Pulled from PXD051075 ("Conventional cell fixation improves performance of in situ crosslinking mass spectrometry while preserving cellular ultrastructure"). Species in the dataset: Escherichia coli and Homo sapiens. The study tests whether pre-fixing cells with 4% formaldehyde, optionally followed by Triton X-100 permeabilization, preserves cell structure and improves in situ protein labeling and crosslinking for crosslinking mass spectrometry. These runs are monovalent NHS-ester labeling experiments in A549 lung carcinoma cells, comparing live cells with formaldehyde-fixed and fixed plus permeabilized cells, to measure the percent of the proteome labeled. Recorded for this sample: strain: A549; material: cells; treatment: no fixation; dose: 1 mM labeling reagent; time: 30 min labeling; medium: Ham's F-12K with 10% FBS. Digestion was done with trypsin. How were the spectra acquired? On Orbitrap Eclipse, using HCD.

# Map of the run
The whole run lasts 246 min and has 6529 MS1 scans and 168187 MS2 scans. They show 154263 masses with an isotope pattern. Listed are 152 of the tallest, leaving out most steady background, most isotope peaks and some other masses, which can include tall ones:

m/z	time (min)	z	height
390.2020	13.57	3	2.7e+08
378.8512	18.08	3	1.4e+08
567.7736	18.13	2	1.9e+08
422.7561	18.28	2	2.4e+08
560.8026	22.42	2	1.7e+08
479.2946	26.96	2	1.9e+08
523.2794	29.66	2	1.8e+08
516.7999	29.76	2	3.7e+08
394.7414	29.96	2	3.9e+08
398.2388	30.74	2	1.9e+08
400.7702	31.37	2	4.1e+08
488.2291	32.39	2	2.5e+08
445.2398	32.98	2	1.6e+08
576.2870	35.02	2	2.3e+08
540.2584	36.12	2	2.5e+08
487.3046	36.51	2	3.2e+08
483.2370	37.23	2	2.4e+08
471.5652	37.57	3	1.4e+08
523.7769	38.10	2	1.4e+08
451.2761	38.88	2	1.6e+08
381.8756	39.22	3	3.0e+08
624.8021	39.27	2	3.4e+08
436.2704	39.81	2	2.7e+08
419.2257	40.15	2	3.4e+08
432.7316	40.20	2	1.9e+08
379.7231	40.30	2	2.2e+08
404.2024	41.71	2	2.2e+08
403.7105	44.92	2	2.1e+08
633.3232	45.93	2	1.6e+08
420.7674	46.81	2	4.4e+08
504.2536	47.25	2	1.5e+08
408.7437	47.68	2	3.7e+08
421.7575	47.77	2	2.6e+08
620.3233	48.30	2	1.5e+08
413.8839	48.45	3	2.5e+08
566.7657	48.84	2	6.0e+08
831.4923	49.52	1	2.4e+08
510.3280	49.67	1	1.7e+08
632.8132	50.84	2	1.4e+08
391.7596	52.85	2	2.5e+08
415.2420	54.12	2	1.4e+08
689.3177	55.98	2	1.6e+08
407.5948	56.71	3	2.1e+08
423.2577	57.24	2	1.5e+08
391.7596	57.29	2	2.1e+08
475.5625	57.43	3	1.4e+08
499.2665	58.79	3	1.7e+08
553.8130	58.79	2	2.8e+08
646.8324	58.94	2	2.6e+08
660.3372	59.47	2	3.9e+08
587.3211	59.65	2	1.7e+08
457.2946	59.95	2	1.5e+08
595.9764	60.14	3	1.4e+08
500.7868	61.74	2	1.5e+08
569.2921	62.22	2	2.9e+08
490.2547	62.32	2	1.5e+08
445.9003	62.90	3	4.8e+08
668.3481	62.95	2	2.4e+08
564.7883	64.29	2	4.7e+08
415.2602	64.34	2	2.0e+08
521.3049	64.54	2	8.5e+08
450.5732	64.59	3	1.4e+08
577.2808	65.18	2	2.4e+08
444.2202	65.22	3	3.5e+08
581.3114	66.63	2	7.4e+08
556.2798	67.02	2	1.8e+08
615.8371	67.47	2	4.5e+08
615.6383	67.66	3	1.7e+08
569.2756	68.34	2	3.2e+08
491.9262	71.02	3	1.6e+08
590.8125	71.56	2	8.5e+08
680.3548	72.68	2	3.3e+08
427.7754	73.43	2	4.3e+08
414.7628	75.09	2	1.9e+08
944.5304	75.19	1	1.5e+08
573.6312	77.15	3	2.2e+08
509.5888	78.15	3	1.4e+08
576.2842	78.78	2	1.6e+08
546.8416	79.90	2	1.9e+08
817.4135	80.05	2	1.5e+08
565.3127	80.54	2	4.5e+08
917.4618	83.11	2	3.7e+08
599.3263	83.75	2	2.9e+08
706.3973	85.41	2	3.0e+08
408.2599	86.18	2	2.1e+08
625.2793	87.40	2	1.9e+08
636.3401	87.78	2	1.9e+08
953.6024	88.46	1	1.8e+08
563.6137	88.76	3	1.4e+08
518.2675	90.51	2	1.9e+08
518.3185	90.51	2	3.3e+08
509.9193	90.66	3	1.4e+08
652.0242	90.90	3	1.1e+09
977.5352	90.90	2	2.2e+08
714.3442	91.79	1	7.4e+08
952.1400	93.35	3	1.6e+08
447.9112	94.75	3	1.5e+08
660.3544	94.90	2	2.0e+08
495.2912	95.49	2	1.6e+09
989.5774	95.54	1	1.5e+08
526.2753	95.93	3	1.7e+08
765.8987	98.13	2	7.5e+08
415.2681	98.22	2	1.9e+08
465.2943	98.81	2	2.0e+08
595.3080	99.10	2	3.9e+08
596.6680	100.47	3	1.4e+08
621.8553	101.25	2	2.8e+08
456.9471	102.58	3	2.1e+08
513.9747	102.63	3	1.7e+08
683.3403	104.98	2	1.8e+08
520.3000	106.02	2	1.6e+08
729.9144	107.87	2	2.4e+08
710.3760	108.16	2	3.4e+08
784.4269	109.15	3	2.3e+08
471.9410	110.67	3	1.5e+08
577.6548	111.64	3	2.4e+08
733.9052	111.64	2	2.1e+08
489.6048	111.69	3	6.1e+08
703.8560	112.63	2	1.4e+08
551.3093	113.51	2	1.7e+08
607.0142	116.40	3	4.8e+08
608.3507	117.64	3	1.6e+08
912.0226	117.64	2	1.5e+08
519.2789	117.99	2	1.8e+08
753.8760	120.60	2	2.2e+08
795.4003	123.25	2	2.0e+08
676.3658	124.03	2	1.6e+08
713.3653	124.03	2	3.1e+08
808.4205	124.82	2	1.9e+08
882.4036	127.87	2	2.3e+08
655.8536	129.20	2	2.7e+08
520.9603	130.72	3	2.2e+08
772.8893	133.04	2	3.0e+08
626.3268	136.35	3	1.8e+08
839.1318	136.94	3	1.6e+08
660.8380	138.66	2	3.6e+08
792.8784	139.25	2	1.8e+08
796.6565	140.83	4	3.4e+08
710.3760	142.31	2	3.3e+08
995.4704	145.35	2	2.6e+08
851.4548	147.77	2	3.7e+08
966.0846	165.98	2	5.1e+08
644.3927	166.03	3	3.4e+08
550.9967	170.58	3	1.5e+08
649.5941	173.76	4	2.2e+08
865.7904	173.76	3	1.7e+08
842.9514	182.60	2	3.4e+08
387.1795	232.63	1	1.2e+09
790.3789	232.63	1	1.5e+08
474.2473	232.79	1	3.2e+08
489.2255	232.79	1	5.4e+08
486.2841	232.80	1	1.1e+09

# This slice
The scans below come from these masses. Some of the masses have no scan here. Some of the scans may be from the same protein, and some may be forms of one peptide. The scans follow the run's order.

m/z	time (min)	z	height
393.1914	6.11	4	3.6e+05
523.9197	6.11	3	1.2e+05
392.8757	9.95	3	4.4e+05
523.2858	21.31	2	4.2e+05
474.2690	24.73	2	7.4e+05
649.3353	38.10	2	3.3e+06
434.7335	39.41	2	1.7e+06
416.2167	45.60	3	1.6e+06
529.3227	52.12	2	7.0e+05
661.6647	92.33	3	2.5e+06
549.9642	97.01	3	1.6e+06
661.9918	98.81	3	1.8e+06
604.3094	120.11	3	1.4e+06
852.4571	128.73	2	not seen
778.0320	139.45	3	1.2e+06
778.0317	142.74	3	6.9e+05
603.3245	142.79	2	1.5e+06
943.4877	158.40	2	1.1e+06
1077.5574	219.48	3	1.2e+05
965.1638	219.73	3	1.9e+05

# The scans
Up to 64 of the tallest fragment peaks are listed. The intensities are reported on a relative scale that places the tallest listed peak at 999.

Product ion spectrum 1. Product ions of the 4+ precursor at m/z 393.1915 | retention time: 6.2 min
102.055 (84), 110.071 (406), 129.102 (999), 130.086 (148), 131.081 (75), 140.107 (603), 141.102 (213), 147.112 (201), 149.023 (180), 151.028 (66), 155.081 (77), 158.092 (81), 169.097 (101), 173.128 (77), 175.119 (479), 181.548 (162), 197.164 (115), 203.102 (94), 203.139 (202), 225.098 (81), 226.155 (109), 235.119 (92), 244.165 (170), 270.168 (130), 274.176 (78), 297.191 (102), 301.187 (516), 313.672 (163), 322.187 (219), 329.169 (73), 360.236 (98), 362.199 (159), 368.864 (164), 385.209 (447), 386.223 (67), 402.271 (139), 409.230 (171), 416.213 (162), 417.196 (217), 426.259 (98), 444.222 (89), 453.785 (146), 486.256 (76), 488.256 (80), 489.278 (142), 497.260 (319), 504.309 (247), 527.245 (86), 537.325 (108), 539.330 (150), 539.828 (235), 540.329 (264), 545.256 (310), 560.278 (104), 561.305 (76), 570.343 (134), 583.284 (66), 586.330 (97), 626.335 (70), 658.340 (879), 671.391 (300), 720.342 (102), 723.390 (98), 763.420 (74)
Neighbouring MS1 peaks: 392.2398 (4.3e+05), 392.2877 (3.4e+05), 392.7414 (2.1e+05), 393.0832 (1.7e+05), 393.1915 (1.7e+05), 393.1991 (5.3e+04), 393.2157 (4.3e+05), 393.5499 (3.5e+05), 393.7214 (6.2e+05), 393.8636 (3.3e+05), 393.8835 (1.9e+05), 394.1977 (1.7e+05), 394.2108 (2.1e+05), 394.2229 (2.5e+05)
Best candidate: MREAETEPHEGKR, probability 0.99
From: Protein BUD31 homolog (BUD31, P41223)
Fragment matches:
mz,ion
175.12,y1
360.24,y3
489.28,y4
626.34,y5
313.67,y5(2+)
723.39,y6
362.20,y6(2+)
417.20,b3
158.09,y1-NH3
102.06,Imm-E
110.07,Imm-H
Likely also present: KLEDGPK/2 at m/z 393.72, with y1 147.11, y2 244.17, y3 301.19, y4 416.21, b4 486.26, y5 545.26, y6 658.34

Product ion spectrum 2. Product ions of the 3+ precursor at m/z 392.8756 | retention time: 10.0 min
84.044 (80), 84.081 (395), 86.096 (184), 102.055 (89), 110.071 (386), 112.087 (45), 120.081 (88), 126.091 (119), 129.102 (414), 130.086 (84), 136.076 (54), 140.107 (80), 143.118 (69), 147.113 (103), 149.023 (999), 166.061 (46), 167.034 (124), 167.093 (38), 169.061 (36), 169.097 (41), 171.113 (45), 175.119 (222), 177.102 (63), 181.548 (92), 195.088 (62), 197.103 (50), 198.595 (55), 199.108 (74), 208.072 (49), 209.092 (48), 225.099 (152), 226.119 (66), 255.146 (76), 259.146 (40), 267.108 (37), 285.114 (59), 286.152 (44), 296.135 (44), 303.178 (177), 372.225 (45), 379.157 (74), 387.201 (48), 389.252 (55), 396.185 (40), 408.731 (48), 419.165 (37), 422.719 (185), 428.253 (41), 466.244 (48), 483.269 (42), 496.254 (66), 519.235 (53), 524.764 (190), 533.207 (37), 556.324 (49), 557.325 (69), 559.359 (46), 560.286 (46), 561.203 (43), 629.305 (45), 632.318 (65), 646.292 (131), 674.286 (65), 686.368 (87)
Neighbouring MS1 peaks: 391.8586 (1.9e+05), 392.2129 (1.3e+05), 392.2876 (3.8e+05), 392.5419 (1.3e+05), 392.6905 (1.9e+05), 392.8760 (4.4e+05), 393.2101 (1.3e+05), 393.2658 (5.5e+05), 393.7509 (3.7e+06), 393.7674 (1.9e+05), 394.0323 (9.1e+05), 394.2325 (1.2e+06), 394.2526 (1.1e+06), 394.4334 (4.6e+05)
Best candidate: KGFPTEGERR, probability 0.90
From: rRNA methyltransferase 1, mitochondrial (MRM1, Q6IN84)
Fragment matches:
mz,ion
175.12,y1
259.15,y4(2+)
422.72,y7(2+)
496.25,y8(2+)
524.76,y9(2+)
629.31,y5-NH3
169.10,b2-NH3
387.20,precursor-NH3(3+)
84.04,Imm-E-H2O
84.08,Imm-K-NH3
102.06,Imm-E
112.09,Imm-R-NH3
120.08,Imm-F

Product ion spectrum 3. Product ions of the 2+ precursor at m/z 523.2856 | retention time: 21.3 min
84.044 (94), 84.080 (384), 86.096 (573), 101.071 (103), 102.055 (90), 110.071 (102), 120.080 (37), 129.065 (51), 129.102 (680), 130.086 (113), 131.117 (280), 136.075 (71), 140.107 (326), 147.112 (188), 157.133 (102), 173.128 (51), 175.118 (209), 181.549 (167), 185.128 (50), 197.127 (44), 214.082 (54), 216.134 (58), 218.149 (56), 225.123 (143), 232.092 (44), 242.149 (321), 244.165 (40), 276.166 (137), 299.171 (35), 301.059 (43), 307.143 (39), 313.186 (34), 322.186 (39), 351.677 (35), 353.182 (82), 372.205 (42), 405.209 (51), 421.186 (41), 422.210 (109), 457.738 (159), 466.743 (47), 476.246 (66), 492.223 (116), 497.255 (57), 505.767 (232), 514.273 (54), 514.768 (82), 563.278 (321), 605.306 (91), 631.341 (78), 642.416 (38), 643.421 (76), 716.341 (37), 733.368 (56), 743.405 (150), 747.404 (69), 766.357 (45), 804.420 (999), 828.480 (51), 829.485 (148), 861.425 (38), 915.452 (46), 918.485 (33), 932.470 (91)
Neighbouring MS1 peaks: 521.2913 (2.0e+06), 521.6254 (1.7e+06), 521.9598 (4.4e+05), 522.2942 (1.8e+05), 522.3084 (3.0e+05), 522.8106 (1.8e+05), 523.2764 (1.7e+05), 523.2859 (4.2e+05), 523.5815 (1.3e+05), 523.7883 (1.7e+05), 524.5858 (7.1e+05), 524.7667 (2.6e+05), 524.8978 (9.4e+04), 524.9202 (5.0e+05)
Best candidate: LQGK(prop)SAETR, probability 0.90
From: RNA cytosine C(5)-methyltransferase NSUN2 (NSUN2, Q08J23)
Fragment matches:
mz,ion
175.12,y1
276.17,y2
405.21,y3
476.25,y4
563.28,y5
747.40,y6
804.42,y7
932.47,y8
466.74,y8(2+)
242.15,b2
299.17,b3
915.45,y8-NH3
457.74,y8-H2O(2+)
225.12,b2-NH3
514.77,precursor-NH3(2+)
84.04,Imm-E-H2O
86.10,Imm-L/I
101.07,Imm-Q
102.06,Imm-E

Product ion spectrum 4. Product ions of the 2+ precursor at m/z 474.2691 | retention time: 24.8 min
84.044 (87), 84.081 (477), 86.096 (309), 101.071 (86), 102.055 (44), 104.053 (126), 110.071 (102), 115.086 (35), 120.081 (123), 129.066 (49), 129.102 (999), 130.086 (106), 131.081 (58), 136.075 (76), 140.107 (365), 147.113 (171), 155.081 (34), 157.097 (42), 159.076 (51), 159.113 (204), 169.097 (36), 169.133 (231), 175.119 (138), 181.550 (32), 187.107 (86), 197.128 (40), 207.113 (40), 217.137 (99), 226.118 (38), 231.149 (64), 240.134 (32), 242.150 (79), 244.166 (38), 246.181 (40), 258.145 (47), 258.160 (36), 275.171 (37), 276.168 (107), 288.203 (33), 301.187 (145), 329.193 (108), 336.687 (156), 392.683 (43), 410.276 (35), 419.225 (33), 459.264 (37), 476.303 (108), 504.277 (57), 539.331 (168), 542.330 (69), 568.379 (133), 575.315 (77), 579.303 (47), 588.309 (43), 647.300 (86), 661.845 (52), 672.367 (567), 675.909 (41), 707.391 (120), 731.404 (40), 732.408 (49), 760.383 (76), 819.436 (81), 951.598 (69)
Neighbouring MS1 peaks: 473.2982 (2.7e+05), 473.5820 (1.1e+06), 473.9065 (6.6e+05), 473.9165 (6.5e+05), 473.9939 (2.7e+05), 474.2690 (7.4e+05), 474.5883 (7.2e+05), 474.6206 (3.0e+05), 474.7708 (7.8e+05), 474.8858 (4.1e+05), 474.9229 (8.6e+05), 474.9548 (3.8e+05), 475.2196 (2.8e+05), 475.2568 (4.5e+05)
Best candidate: KFPAVETR, probability 0.99
From: Nck-associated protein 1 (NCKAP1, Q9Y2A7)
Fragment matches:
mz,ion
175.12,y1
504.28,y4
575.32,y5
819.44,y7
276.17,b2
672.37,b6
336.69,b6(2+)
258.16,b2-H2O
84.04,Imm-E-H2O
84.08,Imm-K-NH3
102.06,Imm-E
120.08,Imm-F

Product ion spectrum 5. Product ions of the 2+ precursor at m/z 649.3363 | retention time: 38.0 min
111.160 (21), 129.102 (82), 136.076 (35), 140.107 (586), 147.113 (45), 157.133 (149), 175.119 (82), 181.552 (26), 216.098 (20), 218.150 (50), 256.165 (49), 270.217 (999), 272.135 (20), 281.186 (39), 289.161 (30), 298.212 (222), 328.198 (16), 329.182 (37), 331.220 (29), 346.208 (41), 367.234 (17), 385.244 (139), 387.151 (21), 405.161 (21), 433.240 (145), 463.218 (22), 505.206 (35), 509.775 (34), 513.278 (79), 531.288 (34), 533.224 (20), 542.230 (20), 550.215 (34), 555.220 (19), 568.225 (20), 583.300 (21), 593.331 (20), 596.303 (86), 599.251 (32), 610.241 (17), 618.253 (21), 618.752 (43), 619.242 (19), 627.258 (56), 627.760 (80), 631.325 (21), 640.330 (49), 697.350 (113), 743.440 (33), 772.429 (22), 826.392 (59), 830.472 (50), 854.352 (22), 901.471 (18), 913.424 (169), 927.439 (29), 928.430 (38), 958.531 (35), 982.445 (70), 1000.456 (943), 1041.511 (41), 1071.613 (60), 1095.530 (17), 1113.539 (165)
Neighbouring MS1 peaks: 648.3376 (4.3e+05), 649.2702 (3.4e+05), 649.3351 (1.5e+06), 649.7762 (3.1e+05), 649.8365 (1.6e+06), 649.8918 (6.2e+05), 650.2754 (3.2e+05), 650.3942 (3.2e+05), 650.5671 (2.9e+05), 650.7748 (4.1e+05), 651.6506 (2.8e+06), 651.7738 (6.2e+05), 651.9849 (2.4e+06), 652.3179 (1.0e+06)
Best candidate: K(prop)LSSETYSQAK, probability 0.90
From: RNA cytosine C(5)-methyltransferase NSUN2 (NSUN2, Q08J23)
Fragment matches:
mz,ion
147.11,y1
218.15,y2
346.21,y3
433.24,y4
596.30,y5
697.35,y6
826.39,y7
913.42,y8
1000.46,y9
1113.54,y10
298.21,b2
385.24,b3
129.10,y1-H2O
328.20,y3-H2O
329.18,y3-NH3
982.45,y9-H2O
1095.53,y10-H2O
281.19,b2-NH3
367.23,b3-H2O
157.13,a1
270.22,a2
640.33,precursor-H2O(2+)
216.10,internal SQ
405.16,internal SSET
136.08,Imm-Y

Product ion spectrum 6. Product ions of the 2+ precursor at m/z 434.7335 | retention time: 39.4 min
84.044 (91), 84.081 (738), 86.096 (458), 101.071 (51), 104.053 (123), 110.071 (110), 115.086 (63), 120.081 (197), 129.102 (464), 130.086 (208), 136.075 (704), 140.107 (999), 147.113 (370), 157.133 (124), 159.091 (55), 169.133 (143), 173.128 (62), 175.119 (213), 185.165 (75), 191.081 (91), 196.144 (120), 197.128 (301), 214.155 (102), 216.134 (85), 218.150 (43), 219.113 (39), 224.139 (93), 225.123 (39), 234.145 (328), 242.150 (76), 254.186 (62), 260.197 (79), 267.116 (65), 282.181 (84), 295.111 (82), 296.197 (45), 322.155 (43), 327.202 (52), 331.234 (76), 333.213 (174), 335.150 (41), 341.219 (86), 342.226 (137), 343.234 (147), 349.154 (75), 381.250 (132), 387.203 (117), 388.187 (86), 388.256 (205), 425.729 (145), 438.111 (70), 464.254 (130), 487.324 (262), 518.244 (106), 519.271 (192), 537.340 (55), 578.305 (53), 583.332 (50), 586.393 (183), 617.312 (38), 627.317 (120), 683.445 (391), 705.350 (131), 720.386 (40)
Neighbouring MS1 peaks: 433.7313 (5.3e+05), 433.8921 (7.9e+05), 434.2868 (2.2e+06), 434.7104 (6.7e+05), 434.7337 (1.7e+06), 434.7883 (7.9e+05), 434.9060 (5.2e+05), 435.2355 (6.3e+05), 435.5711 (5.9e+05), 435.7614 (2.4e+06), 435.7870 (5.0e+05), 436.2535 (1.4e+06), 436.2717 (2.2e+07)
Best candidate: QLYMVSK, probability 0.99
From: RNA cytosine C(5)-methyltransferase NSUN2 (NSUN2, Q08J23)
Fragment matches:
mz,ion
147.11,y1
234.15,y2
333.21,y3
464.25,y4
627.32,y5
242.15,b2
129.10,y1-H2O
130.09,y1-NH3
216.13,y2-H2O
224.14,b2-H2O
225.12,b2-NH3
387.20,b3-H2O
388.19,b3-NH3
518.24,b4-H2O
617.31,b5-H2O
101.07,a1
214.16,a2
425.73,precursor-H2O(2+)
84.04,Imm-Q-NH3
84.08,Imm-K-NH3
86.10,Imm-L/I
104.05,Imm-M
136.08,Imm-Y

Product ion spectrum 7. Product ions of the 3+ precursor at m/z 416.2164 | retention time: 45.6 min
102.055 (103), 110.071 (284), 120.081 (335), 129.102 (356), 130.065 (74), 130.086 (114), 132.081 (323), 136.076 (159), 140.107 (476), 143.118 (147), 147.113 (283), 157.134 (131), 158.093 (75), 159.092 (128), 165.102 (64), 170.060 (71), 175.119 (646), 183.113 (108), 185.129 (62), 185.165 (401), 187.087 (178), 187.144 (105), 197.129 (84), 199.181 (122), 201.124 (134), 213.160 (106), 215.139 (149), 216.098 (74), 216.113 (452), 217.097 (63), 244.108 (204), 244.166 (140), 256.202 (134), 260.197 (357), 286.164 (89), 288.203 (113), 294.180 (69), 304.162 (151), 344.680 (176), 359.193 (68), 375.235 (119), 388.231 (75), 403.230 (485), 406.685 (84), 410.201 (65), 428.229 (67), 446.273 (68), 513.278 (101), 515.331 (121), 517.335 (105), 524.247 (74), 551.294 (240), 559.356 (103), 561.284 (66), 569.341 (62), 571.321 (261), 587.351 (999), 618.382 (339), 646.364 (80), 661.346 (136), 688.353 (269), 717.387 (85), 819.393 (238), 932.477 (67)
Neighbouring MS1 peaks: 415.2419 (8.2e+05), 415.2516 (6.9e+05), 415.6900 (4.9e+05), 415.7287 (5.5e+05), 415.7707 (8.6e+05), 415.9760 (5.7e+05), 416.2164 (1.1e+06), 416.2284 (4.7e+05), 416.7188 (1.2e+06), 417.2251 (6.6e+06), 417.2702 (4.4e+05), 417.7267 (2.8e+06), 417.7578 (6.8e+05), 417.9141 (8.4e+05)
Best candidate: VNTLMHYNVR, probability 0.90 or VTNLMHYNVR, probability 0.10
From: Plexin-B2 (PLXNB2, O15031)
Fragment matches for the first candidate:
mz,ion
175.12,y1
388.23,y3
551.29,y4
688.35,y5
344.68,y5(2+)
819.39,y6
410.20,y6(2+)
932.48,y7
158.09,y1-NH3
110.07,Imm-H
136.08,Imm-Y

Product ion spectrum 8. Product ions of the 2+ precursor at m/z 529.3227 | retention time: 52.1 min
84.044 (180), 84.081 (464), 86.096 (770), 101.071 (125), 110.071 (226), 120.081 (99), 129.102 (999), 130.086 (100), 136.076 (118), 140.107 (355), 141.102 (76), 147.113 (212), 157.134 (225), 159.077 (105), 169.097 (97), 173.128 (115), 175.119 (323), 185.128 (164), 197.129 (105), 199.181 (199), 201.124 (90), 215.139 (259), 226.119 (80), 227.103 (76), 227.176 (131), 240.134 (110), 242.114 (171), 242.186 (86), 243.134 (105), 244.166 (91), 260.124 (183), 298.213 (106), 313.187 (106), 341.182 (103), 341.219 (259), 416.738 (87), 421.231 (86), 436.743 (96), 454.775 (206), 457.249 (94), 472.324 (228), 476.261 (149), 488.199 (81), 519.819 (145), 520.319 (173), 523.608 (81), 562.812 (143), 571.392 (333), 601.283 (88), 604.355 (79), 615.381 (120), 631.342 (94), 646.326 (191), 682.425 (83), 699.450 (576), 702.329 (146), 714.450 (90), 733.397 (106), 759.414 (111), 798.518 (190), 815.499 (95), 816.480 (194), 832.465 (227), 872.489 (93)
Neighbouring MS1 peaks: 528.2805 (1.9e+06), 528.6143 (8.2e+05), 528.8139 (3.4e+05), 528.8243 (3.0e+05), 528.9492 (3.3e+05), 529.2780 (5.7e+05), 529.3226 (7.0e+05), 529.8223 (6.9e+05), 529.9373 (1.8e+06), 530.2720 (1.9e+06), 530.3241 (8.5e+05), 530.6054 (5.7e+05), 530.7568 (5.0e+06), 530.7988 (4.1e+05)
Best candidate: TGTVQVLK(prop)R, probability 0.90
From: Microtubule-actin cross-linking factor 1, isoforms 1/2/3/4/5 (MACF1, Q9UPN3)
Fragment matches:
mz,ion
175.12,y1
472.32,y3
571.39,y4
699.45,y5
798.52,y6
159.08,b2
260.12,b3
682.43,y5-NH3
242.11,b3-H2O
341.18,b4-H2O
520.32,precursor-H2O(2+)
341.22,internal QVL
84.04,Imm-Q-NH3
86.10,Imm-L/I
101.07,Imm-Q

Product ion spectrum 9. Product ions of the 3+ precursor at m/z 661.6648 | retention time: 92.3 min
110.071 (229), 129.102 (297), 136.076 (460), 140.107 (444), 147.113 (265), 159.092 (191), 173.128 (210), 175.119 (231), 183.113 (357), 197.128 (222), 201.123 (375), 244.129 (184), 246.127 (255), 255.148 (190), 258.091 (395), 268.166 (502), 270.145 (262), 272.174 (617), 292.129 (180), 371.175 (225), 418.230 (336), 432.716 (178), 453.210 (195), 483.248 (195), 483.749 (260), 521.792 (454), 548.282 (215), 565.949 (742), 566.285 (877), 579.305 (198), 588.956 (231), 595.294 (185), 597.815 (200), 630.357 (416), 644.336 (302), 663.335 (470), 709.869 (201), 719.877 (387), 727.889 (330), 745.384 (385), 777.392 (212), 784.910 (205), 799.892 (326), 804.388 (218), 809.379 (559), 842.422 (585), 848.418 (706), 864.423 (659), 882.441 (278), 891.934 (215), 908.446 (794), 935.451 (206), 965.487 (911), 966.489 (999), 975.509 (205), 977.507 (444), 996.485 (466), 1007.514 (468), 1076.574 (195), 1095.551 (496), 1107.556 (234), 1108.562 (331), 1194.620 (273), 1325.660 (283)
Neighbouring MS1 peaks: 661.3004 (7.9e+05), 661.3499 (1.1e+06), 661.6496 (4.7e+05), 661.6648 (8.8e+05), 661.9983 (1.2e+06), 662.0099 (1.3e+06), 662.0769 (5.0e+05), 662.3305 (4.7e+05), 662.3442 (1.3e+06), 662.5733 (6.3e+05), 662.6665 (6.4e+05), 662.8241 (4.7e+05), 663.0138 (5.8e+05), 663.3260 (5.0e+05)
Best candidate: LSSPC(cam)IMVVNHDASSIPR, probability 0.99
From: RNA cytosine C(5)-methyltransferase NSUN2 (NSUN2, Q08J23)
Fragment matches:
mz,ion
175.12,y1
272.17,y2
630.36,y6
745.38,y7
882.44,y8
996.49,y9
1095.55,y10
548.28,y10(2+)
1194.62,y11
597.82,y11(2+)
1325.66,y12
663.34,y12(2+)
719.88,y13(2+)
799.89,y14(2+)
848.42,y15(2+)
565.95,y15(3+)
891.93,y16(2+)
935.45,y17(2+)
201.12,b2
255.15,y2-NH3
864.42,y8-H2O
432.72,y8-H2O(2+)
183.11,b2-H2O
270.15,b3-H2O
173.13,a2
371.18,internal PC(cam)I
110.07,Imm-H
566.29,y15(3+)+i
Likely also present: DLSHIGDAVVISC(cam)AKDGVK/3 at m/z 662.01, with y1 147.11, y4 418.23, b4 453.21, y7 777.39, b8 809.38, b9 908.45, y9 977.51, b10 1007.51, y10 1076.57

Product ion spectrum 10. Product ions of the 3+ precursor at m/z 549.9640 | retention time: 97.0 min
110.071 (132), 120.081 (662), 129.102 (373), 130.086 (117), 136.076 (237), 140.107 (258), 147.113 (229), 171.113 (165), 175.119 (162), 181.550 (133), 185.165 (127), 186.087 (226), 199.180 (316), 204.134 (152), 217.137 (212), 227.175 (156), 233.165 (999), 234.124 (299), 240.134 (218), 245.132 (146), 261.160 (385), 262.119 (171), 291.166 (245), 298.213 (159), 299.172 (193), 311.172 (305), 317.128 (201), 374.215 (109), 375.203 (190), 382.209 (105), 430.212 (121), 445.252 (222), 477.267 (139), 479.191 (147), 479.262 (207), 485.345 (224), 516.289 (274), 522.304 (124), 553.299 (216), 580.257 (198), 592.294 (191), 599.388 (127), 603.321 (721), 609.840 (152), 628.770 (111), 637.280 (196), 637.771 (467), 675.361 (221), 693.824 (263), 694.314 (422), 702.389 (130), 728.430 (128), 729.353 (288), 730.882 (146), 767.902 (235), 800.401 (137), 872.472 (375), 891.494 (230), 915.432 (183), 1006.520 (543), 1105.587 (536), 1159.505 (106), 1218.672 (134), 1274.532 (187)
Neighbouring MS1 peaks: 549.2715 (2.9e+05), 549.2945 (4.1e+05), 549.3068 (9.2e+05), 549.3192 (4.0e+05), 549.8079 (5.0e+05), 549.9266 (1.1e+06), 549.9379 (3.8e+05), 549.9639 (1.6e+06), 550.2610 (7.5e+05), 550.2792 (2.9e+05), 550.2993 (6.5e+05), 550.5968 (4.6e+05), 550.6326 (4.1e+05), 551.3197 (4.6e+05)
Best candidate: LGQMIVDYENPLKK, probability 0.99
From: Nck-associated protein 1 (NCKAP1, Q9Y2A7)
Fragment matches:
mz,ion
147.11,y1
485.35,y4
599.39,y5
728.43,y6
891.49,y7
1006.52,y8
1105.59,y9
553.30,y9(2+)
1218.67,y10
609.84,y10(2+)
675.36,y11(2+)
767.90,y13(2+)
171.11,b2
299.17,b3
430.21,b4
129.10,y1-H2O
130.09,y1-NH3
730.88,y12-NH3(2+)
317.13,internal GQM
136.08,Imm-Y
Likely also present: NFILDQTNVSAAAQR/3 at m/z 549.95, with y1 175.12, b2 262.12, y3 374.22, b3 375.20, y4 445.25, y5 516.29, y6 603.32, y7 702.39

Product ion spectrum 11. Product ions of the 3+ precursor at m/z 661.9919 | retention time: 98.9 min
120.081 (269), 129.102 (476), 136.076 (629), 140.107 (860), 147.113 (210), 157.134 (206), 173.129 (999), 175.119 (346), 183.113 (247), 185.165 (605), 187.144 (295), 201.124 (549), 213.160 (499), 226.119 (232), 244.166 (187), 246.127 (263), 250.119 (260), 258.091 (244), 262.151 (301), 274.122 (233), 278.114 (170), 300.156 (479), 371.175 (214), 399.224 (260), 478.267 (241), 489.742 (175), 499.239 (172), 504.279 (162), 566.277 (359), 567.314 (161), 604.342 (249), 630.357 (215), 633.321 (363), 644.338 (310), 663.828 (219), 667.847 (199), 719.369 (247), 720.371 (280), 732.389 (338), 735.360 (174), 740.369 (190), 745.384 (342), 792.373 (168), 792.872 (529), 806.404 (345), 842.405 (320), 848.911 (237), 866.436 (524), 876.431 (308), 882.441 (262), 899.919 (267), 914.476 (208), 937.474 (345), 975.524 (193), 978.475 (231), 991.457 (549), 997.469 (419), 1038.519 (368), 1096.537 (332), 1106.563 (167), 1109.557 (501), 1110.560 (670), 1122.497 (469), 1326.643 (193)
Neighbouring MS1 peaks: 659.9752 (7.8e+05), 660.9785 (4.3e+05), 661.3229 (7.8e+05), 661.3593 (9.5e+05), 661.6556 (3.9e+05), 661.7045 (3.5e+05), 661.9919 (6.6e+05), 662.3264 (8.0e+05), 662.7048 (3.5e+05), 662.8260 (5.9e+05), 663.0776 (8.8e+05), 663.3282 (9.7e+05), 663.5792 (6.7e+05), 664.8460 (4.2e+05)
Compared with scan 9, the neutral mass is about 0.98 Da heavier. Recurring here: that scan's b2, y1, y6, y7 and y8. Moved by the same mass, divided by the ion's charge: that scan's y9 to 997.47, y10 to 1096.54, y12 to 1326.64, y12(2+) to 663.83, y13(2+) to 720.37.
Best candidate: LSSPC(cam)IMVVN(deam)HDASSIPR, probability 0.99
From: RNA cytosine C(5)-methyltransferase NSUN2 (NSUN2, Q08J23)
Fragment matches:
mz,ion
175.12,y1
630.36,y6
745.38,y7
882.44,y8
997.47,y9
499.24,y9(2+)
1096.54,y10
1326.64,y12
663.83,y12(2+)
720.37,y13(2+)
848.91,y15(2+)
566.28,y15(3+)
201.12,b2
183.11,b2-H2O
173.13,a2
371.18,internal PC(cam)I

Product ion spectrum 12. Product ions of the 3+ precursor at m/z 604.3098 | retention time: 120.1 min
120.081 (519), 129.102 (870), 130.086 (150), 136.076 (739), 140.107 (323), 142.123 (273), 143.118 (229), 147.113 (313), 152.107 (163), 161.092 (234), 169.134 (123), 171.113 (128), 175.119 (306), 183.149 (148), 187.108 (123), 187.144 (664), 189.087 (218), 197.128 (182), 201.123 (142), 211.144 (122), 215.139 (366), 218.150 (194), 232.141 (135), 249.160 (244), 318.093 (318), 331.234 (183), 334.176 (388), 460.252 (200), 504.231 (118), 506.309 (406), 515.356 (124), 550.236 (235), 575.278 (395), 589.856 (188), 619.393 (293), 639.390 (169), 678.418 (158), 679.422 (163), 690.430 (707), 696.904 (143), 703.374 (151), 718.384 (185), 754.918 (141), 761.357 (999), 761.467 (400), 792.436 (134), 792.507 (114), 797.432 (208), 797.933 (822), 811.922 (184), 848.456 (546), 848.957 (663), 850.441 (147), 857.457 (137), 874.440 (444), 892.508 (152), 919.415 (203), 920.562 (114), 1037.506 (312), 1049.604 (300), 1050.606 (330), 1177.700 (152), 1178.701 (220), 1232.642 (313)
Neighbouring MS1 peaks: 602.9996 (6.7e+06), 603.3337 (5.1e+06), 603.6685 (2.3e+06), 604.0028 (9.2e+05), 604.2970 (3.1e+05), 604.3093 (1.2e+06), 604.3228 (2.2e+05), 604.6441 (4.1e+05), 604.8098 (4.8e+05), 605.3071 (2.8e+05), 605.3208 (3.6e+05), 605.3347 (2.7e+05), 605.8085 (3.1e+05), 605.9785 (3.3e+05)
Best candidate: TSFDKPDQMAALFK(prop)R, probability 0.90
From: Nck-associated protein 1 (NCKAP1, Q9Y2A7)
Fragment matches:
mz,ion
175.12,y1
506.31,y3
619.39,y4
690.43,y5
761.47,y6
892.51,y7
1232.64,y10
811.92,y13(2+)
189.09,b2
919.42,b8
161.09,a2
120.08,Imm-F

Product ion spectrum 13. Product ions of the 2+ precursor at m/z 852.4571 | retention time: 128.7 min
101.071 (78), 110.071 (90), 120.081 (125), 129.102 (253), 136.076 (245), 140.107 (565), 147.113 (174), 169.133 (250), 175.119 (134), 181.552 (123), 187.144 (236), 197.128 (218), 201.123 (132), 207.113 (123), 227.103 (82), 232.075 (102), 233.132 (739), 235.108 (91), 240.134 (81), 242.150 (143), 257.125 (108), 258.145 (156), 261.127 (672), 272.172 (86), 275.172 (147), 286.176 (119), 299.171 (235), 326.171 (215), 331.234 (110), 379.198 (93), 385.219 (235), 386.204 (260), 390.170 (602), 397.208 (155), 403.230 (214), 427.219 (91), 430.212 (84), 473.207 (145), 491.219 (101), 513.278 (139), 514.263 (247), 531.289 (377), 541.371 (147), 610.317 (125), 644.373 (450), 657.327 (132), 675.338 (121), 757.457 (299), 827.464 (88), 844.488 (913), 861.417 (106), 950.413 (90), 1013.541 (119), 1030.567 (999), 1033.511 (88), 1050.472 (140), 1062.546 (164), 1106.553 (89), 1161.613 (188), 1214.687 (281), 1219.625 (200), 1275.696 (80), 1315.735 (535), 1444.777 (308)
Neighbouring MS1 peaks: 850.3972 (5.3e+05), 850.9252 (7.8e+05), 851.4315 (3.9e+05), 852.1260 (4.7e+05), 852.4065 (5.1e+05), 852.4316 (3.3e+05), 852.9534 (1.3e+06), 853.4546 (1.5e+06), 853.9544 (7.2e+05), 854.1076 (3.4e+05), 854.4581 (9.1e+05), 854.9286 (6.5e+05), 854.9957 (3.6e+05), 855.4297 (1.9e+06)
Best candidate: LGQMIVDYENPLK(prop)K, probability 0.40
From: Nck-associated protein 1 (NCKAP1, Q9Y2A7), if the peptide is right
Fragment matches:
mz,ion
147.11,y1
331.23,y2
541.37,y4
1062.55,y8
1161.61,y9
299.17,b3
430.21,b4
129.10,y1-H2O
101.07,Imm-Q
136.08,Imm-Y

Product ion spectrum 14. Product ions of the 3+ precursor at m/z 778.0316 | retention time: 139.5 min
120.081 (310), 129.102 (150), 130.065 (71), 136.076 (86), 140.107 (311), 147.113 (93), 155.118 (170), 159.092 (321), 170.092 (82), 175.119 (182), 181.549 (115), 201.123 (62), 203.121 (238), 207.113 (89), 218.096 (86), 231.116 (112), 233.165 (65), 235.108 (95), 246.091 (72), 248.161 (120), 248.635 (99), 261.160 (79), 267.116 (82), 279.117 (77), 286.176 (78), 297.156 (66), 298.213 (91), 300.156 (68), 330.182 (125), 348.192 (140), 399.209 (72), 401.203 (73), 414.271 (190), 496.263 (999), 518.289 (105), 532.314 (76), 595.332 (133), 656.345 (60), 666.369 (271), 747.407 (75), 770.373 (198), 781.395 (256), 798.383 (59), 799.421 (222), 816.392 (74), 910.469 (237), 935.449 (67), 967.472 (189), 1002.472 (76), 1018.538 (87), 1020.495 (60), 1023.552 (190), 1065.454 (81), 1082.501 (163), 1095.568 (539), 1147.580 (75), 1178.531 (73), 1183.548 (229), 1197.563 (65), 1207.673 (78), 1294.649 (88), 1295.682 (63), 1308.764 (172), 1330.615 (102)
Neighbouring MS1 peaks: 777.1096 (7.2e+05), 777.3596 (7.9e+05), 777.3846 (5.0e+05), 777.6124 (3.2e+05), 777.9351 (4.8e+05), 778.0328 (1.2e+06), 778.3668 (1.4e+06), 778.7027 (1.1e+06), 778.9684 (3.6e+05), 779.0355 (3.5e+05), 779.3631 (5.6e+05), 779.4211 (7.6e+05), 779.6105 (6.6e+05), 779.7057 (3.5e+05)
Best candidate: VMTK(prop)DGQWFTDWDAVPHSR, probability 0.75
From: RNA cytosine C(5)-methyltransferase NSUN2 (NSUN2, Q08J23), if the peptide is right
Fragment matches:
mz,ion
175.12,y1
399.21,y3
496.26,y4
248.64,y4(2+)
595.33,y5
666.37,y6
781.40,y7
967.47,y8
1082.50,y9
1183.55,y10
1330.62,y11
231.12,b2
816.39,b7
1002.47,b8
798.38,b7-H2O
203.12,a2
286.18,internal TK(prop)
300.16,internal K(prop)D
401.20,internal TK(prop)D
120.08,Imm-F
159.09,Imm-W

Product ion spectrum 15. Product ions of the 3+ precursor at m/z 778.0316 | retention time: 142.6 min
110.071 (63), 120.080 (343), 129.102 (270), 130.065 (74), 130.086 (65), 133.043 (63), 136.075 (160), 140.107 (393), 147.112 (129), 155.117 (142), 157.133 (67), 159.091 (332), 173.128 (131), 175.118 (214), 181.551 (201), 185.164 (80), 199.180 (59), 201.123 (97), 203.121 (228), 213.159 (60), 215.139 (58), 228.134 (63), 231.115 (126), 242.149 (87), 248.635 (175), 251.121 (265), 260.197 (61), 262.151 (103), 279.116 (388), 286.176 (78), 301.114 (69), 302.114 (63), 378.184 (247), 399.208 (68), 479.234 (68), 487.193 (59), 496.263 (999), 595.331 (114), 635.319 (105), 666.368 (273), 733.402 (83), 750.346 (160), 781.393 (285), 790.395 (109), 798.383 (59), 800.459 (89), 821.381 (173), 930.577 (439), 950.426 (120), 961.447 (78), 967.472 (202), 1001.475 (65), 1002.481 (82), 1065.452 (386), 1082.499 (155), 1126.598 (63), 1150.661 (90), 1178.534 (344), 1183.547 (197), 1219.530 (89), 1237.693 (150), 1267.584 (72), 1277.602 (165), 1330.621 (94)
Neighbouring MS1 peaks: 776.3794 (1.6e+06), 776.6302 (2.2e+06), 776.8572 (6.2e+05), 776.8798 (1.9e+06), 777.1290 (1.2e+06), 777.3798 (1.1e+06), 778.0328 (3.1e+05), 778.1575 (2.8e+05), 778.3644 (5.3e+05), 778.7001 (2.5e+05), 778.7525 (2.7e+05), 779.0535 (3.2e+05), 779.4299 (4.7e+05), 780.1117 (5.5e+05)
Best candidate: VMTK(prop)DGQWFTDWDAVPHSR, probability 0.80
From: RNA cytosine C(5)-methyltransferase NSUN2 (NSUN2, Q08J23), if the peptide is right
Fragment matches:
mz,ion
175.12,y1
262.15,y2
399.21,y3
496.26,y4
248.64,y4(2+)
595.33,y5
666.37,y6
781.39,y7
967.47,y8
1082.50,y9
1183.55,y10
1330.62,y11
231.12,b2
479.23,y4-NH3
798.38,b7-H2O
203.12,a2
286.18,internal TK(prop)
301.11,internal DGQ
302.11,internal DW
487.19,internal DGQW
110.07,Imm-H
120.08,Imm-F
159.09,Imm-W

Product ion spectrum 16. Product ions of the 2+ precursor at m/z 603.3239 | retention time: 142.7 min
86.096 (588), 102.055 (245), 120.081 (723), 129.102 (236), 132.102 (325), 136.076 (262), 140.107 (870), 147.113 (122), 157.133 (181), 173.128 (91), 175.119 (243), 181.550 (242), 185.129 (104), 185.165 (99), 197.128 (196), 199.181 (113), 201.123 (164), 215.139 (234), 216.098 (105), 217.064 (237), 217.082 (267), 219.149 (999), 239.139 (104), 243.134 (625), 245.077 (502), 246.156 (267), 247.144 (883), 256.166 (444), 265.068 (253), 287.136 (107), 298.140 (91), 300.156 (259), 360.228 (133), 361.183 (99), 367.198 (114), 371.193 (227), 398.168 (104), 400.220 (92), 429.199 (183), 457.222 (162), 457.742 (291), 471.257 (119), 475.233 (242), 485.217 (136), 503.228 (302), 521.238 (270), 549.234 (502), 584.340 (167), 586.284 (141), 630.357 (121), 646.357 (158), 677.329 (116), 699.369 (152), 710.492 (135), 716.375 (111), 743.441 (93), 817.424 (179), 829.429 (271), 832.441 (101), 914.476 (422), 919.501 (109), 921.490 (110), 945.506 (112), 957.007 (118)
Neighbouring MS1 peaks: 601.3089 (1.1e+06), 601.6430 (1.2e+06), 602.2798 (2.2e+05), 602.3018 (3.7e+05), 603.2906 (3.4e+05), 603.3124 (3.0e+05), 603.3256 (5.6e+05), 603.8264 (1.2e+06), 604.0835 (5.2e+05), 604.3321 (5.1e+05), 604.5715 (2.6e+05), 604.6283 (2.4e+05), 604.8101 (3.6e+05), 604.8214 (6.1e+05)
Best candidate: FVLSQAK(prop)DEL, probability 0.90
From: Thioredoxin domain-containing protein 5 (TXNDC5, Q8NBS9)
Fragment matches:
mz,ion
132.10,y1
247.14,b2
360.23,b3
646.36,b6
945.51,b8
243.13,y2-H2O
371.19,y6-H2O(2+)
219.15,a2
287.14,internal SQA
400.22,internal LSQA
429.20,internal K(prop)DE
471.26,internal SQAK(prop)
86.10,Imm-L/I
102.06,Imm-E
120.08,Imm-F

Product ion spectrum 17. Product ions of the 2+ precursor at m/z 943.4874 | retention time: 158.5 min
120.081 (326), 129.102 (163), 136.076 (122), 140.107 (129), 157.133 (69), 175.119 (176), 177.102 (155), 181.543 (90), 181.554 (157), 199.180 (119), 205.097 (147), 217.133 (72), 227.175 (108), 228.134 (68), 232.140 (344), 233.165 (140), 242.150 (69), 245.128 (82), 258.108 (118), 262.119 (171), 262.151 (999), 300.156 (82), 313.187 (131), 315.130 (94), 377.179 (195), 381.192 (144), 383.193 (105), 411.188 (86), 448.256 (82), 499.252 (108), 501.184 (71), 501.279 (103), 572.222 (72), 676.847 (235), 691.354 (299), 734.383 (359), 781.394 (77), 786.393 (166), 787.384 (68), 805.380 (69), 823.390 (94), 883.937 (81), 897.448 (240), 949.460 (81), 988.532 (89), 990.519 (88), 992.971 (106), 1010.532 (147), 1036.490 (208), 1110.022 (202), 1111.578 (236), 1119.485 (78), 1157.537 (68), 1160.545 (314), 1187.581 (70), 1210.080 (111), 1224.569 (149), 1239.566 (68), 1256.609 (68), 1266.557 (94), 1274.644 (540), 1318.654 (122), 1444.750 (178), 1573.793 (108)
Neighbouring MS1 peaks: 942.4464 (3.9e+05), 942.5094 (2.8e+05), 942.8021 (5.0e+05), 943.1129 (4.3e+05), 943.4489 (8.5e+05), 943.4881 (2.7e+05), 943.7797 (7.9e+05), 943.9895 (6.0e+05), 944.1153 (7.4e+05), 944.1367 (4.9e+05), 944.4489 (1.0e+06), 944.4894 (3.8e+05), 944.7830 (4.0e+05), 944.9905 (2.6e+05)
Best candidate: LAQEGIYTLYPFIN(deam)SR, probability 0.99
From: RNA cytosine C(5)-methyltransferase NSUN2 (NSUN2, Q08J23)
Fragment matches:
mz,ion
175.12,y1
262.15,y2
377.18,y3
734.38,y6
897.45,y7
1010.53,y8
1111.58,y9
1274.64,y10
1444.75,y12
1573.79,y13
313.19,b3
499.25,b5
157.13,a2
217.13,internal PF-CO
245.13,internal PF
258.11,internal QE
300.16,internal EGI
315.13,internal QEG
120.08,Imm-F
136.08,Imm-Y

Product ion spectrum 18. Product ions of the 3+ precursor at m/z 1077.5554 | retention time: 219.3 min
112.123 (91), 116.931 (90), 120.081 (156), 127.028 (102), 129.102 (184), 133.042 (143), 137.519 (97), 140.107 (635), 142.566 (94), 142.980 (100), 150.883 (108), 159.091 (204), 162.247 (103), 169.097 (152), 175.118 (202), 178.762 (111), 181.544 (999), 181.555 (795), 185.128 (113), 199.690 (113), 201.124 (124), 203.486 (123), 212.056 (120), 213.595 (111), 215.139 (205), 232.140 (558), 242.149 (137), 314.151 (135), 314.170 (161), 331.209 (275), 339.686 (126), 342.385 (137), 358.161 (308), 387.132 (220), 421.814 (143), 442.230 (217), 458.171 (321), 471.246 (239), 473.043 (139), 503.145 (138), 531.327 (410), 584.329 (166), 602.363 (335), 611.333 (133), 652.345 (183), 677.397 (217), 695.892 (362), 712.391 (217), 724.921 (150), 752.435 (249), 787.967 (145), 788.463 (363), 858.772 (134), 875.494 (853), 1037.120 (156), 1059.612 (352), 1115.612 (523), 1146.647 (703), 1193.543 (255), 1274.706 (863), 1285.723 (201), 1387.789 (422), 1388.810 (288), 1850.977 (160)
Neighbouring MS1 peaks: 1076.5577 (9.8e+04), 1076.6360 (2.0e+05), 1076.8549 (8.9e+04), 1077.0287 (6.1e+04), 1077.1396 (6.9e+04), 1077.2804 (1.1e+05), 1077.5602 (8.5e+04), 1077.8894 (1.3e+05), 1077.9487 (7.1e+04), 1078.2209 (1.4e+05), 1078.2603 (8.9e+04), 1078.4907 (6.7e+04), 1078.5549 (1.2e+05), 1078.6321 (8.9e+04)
Best candidate: LEDLLQDSMDEK(prop)EQLIQSK(prop)SSVASLVGR, probability 0.90
From: Microtubule-actin cross-linking factor 1, isoforms 1/2/3/4/5 (MACF1, Q9UPN3)
Fragment matches:
mz,ion
175.12,y1
232.14,y2
331.21,y3
531.33,y5
602.36,y6
788.46,y8
875.49,y9
1059.61,y10
1146.65,y11
1274.71,y12
1387.79,y13
358.16,b3
471.25,b4
584.33,b5
712.39,b6
215.14,a2
442.23,internal K(prop)EQ

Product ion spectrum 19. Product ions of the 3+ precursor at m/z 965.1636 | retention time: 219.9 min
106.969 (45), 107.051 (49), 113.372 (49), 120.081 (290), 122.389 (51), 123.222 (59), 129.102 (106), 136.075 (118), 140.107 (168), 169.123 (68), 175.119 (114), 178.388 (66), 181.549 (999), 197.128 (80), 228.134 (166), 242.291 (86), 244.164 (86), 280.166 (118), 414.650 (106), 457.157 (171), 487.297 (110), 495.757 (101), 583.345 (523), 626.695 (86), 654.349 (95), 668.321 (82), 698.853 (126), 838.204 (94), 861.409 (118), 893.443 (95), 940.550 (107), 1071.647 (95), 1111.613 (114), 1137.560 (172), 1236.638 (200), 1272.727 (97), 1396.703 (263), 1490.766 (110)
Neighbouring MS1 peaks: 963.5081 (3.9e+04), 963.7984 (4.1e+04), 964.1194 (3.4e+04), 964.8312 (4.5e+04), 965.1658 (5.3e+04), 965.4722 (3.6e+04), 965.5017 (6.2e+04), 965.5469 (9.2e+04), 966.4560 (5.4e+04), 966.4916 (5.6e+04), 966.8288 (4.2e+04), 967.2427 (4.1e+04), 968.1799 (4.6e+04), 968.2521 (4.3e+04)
Best candidate: LFGFK(prop)EDPFVFIPEDDPLFPPIEK with an M+1 precursor, probability 0.40
From: RNA cytosine C(5)-methyltransferase NSUN2 (NSUN2, Q08J23), if the peptide is right
Fragment matches:
mz,ion
583.35,y5
940.55,y8
1396.70,y12
698.85,y12(2+)
893.44,b7
495.76,b8(2+)
1137.56,b9
1236.64,b10
129.10,y1-H2O
457.16,internal PEDD
120.08,Imm-F

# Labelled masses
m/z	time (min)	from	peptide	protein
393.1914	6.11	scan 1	MREAETEPHEGKR	BUD31
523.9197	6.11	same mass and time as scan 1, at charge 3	MREAETEPHEGKR	BUD31
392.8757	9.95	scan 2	KGFPTEGERR	MRM1
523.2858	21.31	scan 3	LQGK(prop)SAETR	NSUN2
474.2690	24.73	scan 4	KFPAVETR	NCKAP1
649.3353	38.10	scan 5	K(prop)LSSETYSQAK	NSUN2
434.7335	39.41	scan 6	QLYMVSK	NSUN2
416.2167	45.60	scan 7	VNTLMHYNVR	PLXNB2
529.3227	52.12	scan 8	TGTVQVLK(prop)R	MACF1
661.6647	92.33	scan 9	LSSPC(cam)IMVVNHDASSIPR	NSUN2
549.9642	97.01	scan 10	LGQMIVDYENPLKK	NCKAP1
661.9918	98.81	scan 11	LSSPC(cam)IMVVN(deam)HDASSIPR	NSUN2
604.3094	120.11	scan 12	TSFDKPDQMAALFK(prop)R	NCKAP1
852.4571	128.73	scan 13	LGQMIVDYENPLK(prop)K (only a guess)	NCKAP1, if the peptide is right
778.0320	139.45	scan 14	VMTK(prop)DGQWFTDWDAVPHSR (uncertain)	NSUN2, if the peptide is right
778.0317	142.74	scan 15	VMTK(prop)DGQWFTDWDAVPHSR (uncertain)	NSUN2, if the peptide is right
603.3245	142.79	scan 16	FVLSQAK(prop)DEL	TXNDC5
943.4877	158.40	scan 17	LAQEGIYTLYPFIN(deam)SR	NSUN2
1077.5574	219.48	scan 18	LEDLLQDSMDEK(prop)EQLIQSK(prop)SSVASLVGR	MACF1
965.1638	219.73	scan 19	LFGFK(prop)EDPFVFIPEDDPLFPPIEK with an M+1 precursor (only a guess)	NSUN2, if the peptide is right

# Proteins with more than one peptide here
- Scans 3, 5, 6, 9, 11 and 17: 5 peptides of RNA cytosine C(5)-methyltransferase NSUN2 (NSUN2, Q08J23). These scans cover residues 231-248, 442-450, 559-565, 603-618 and 640-650 of its 767 residues. Scans 14, 15 and 19 may belong here too.
- Scans 4, 10 and 12: 3 peptides of Nck-associated protein 1 (NCKAP1, Q9Y2A7). These scans cover residues 63-70, 178-191 and 882-896 of its 1128 residues. Scan 13 may belong here too.
- Scans 8 and 18: 2 peptides of Microtubule-actin cross-linking factor 1, isoforms 1/2/3/4/5 (MACF1, Q9UPN3). These scans cover residues 824-851 and 6715-6723 of its 7388 residues.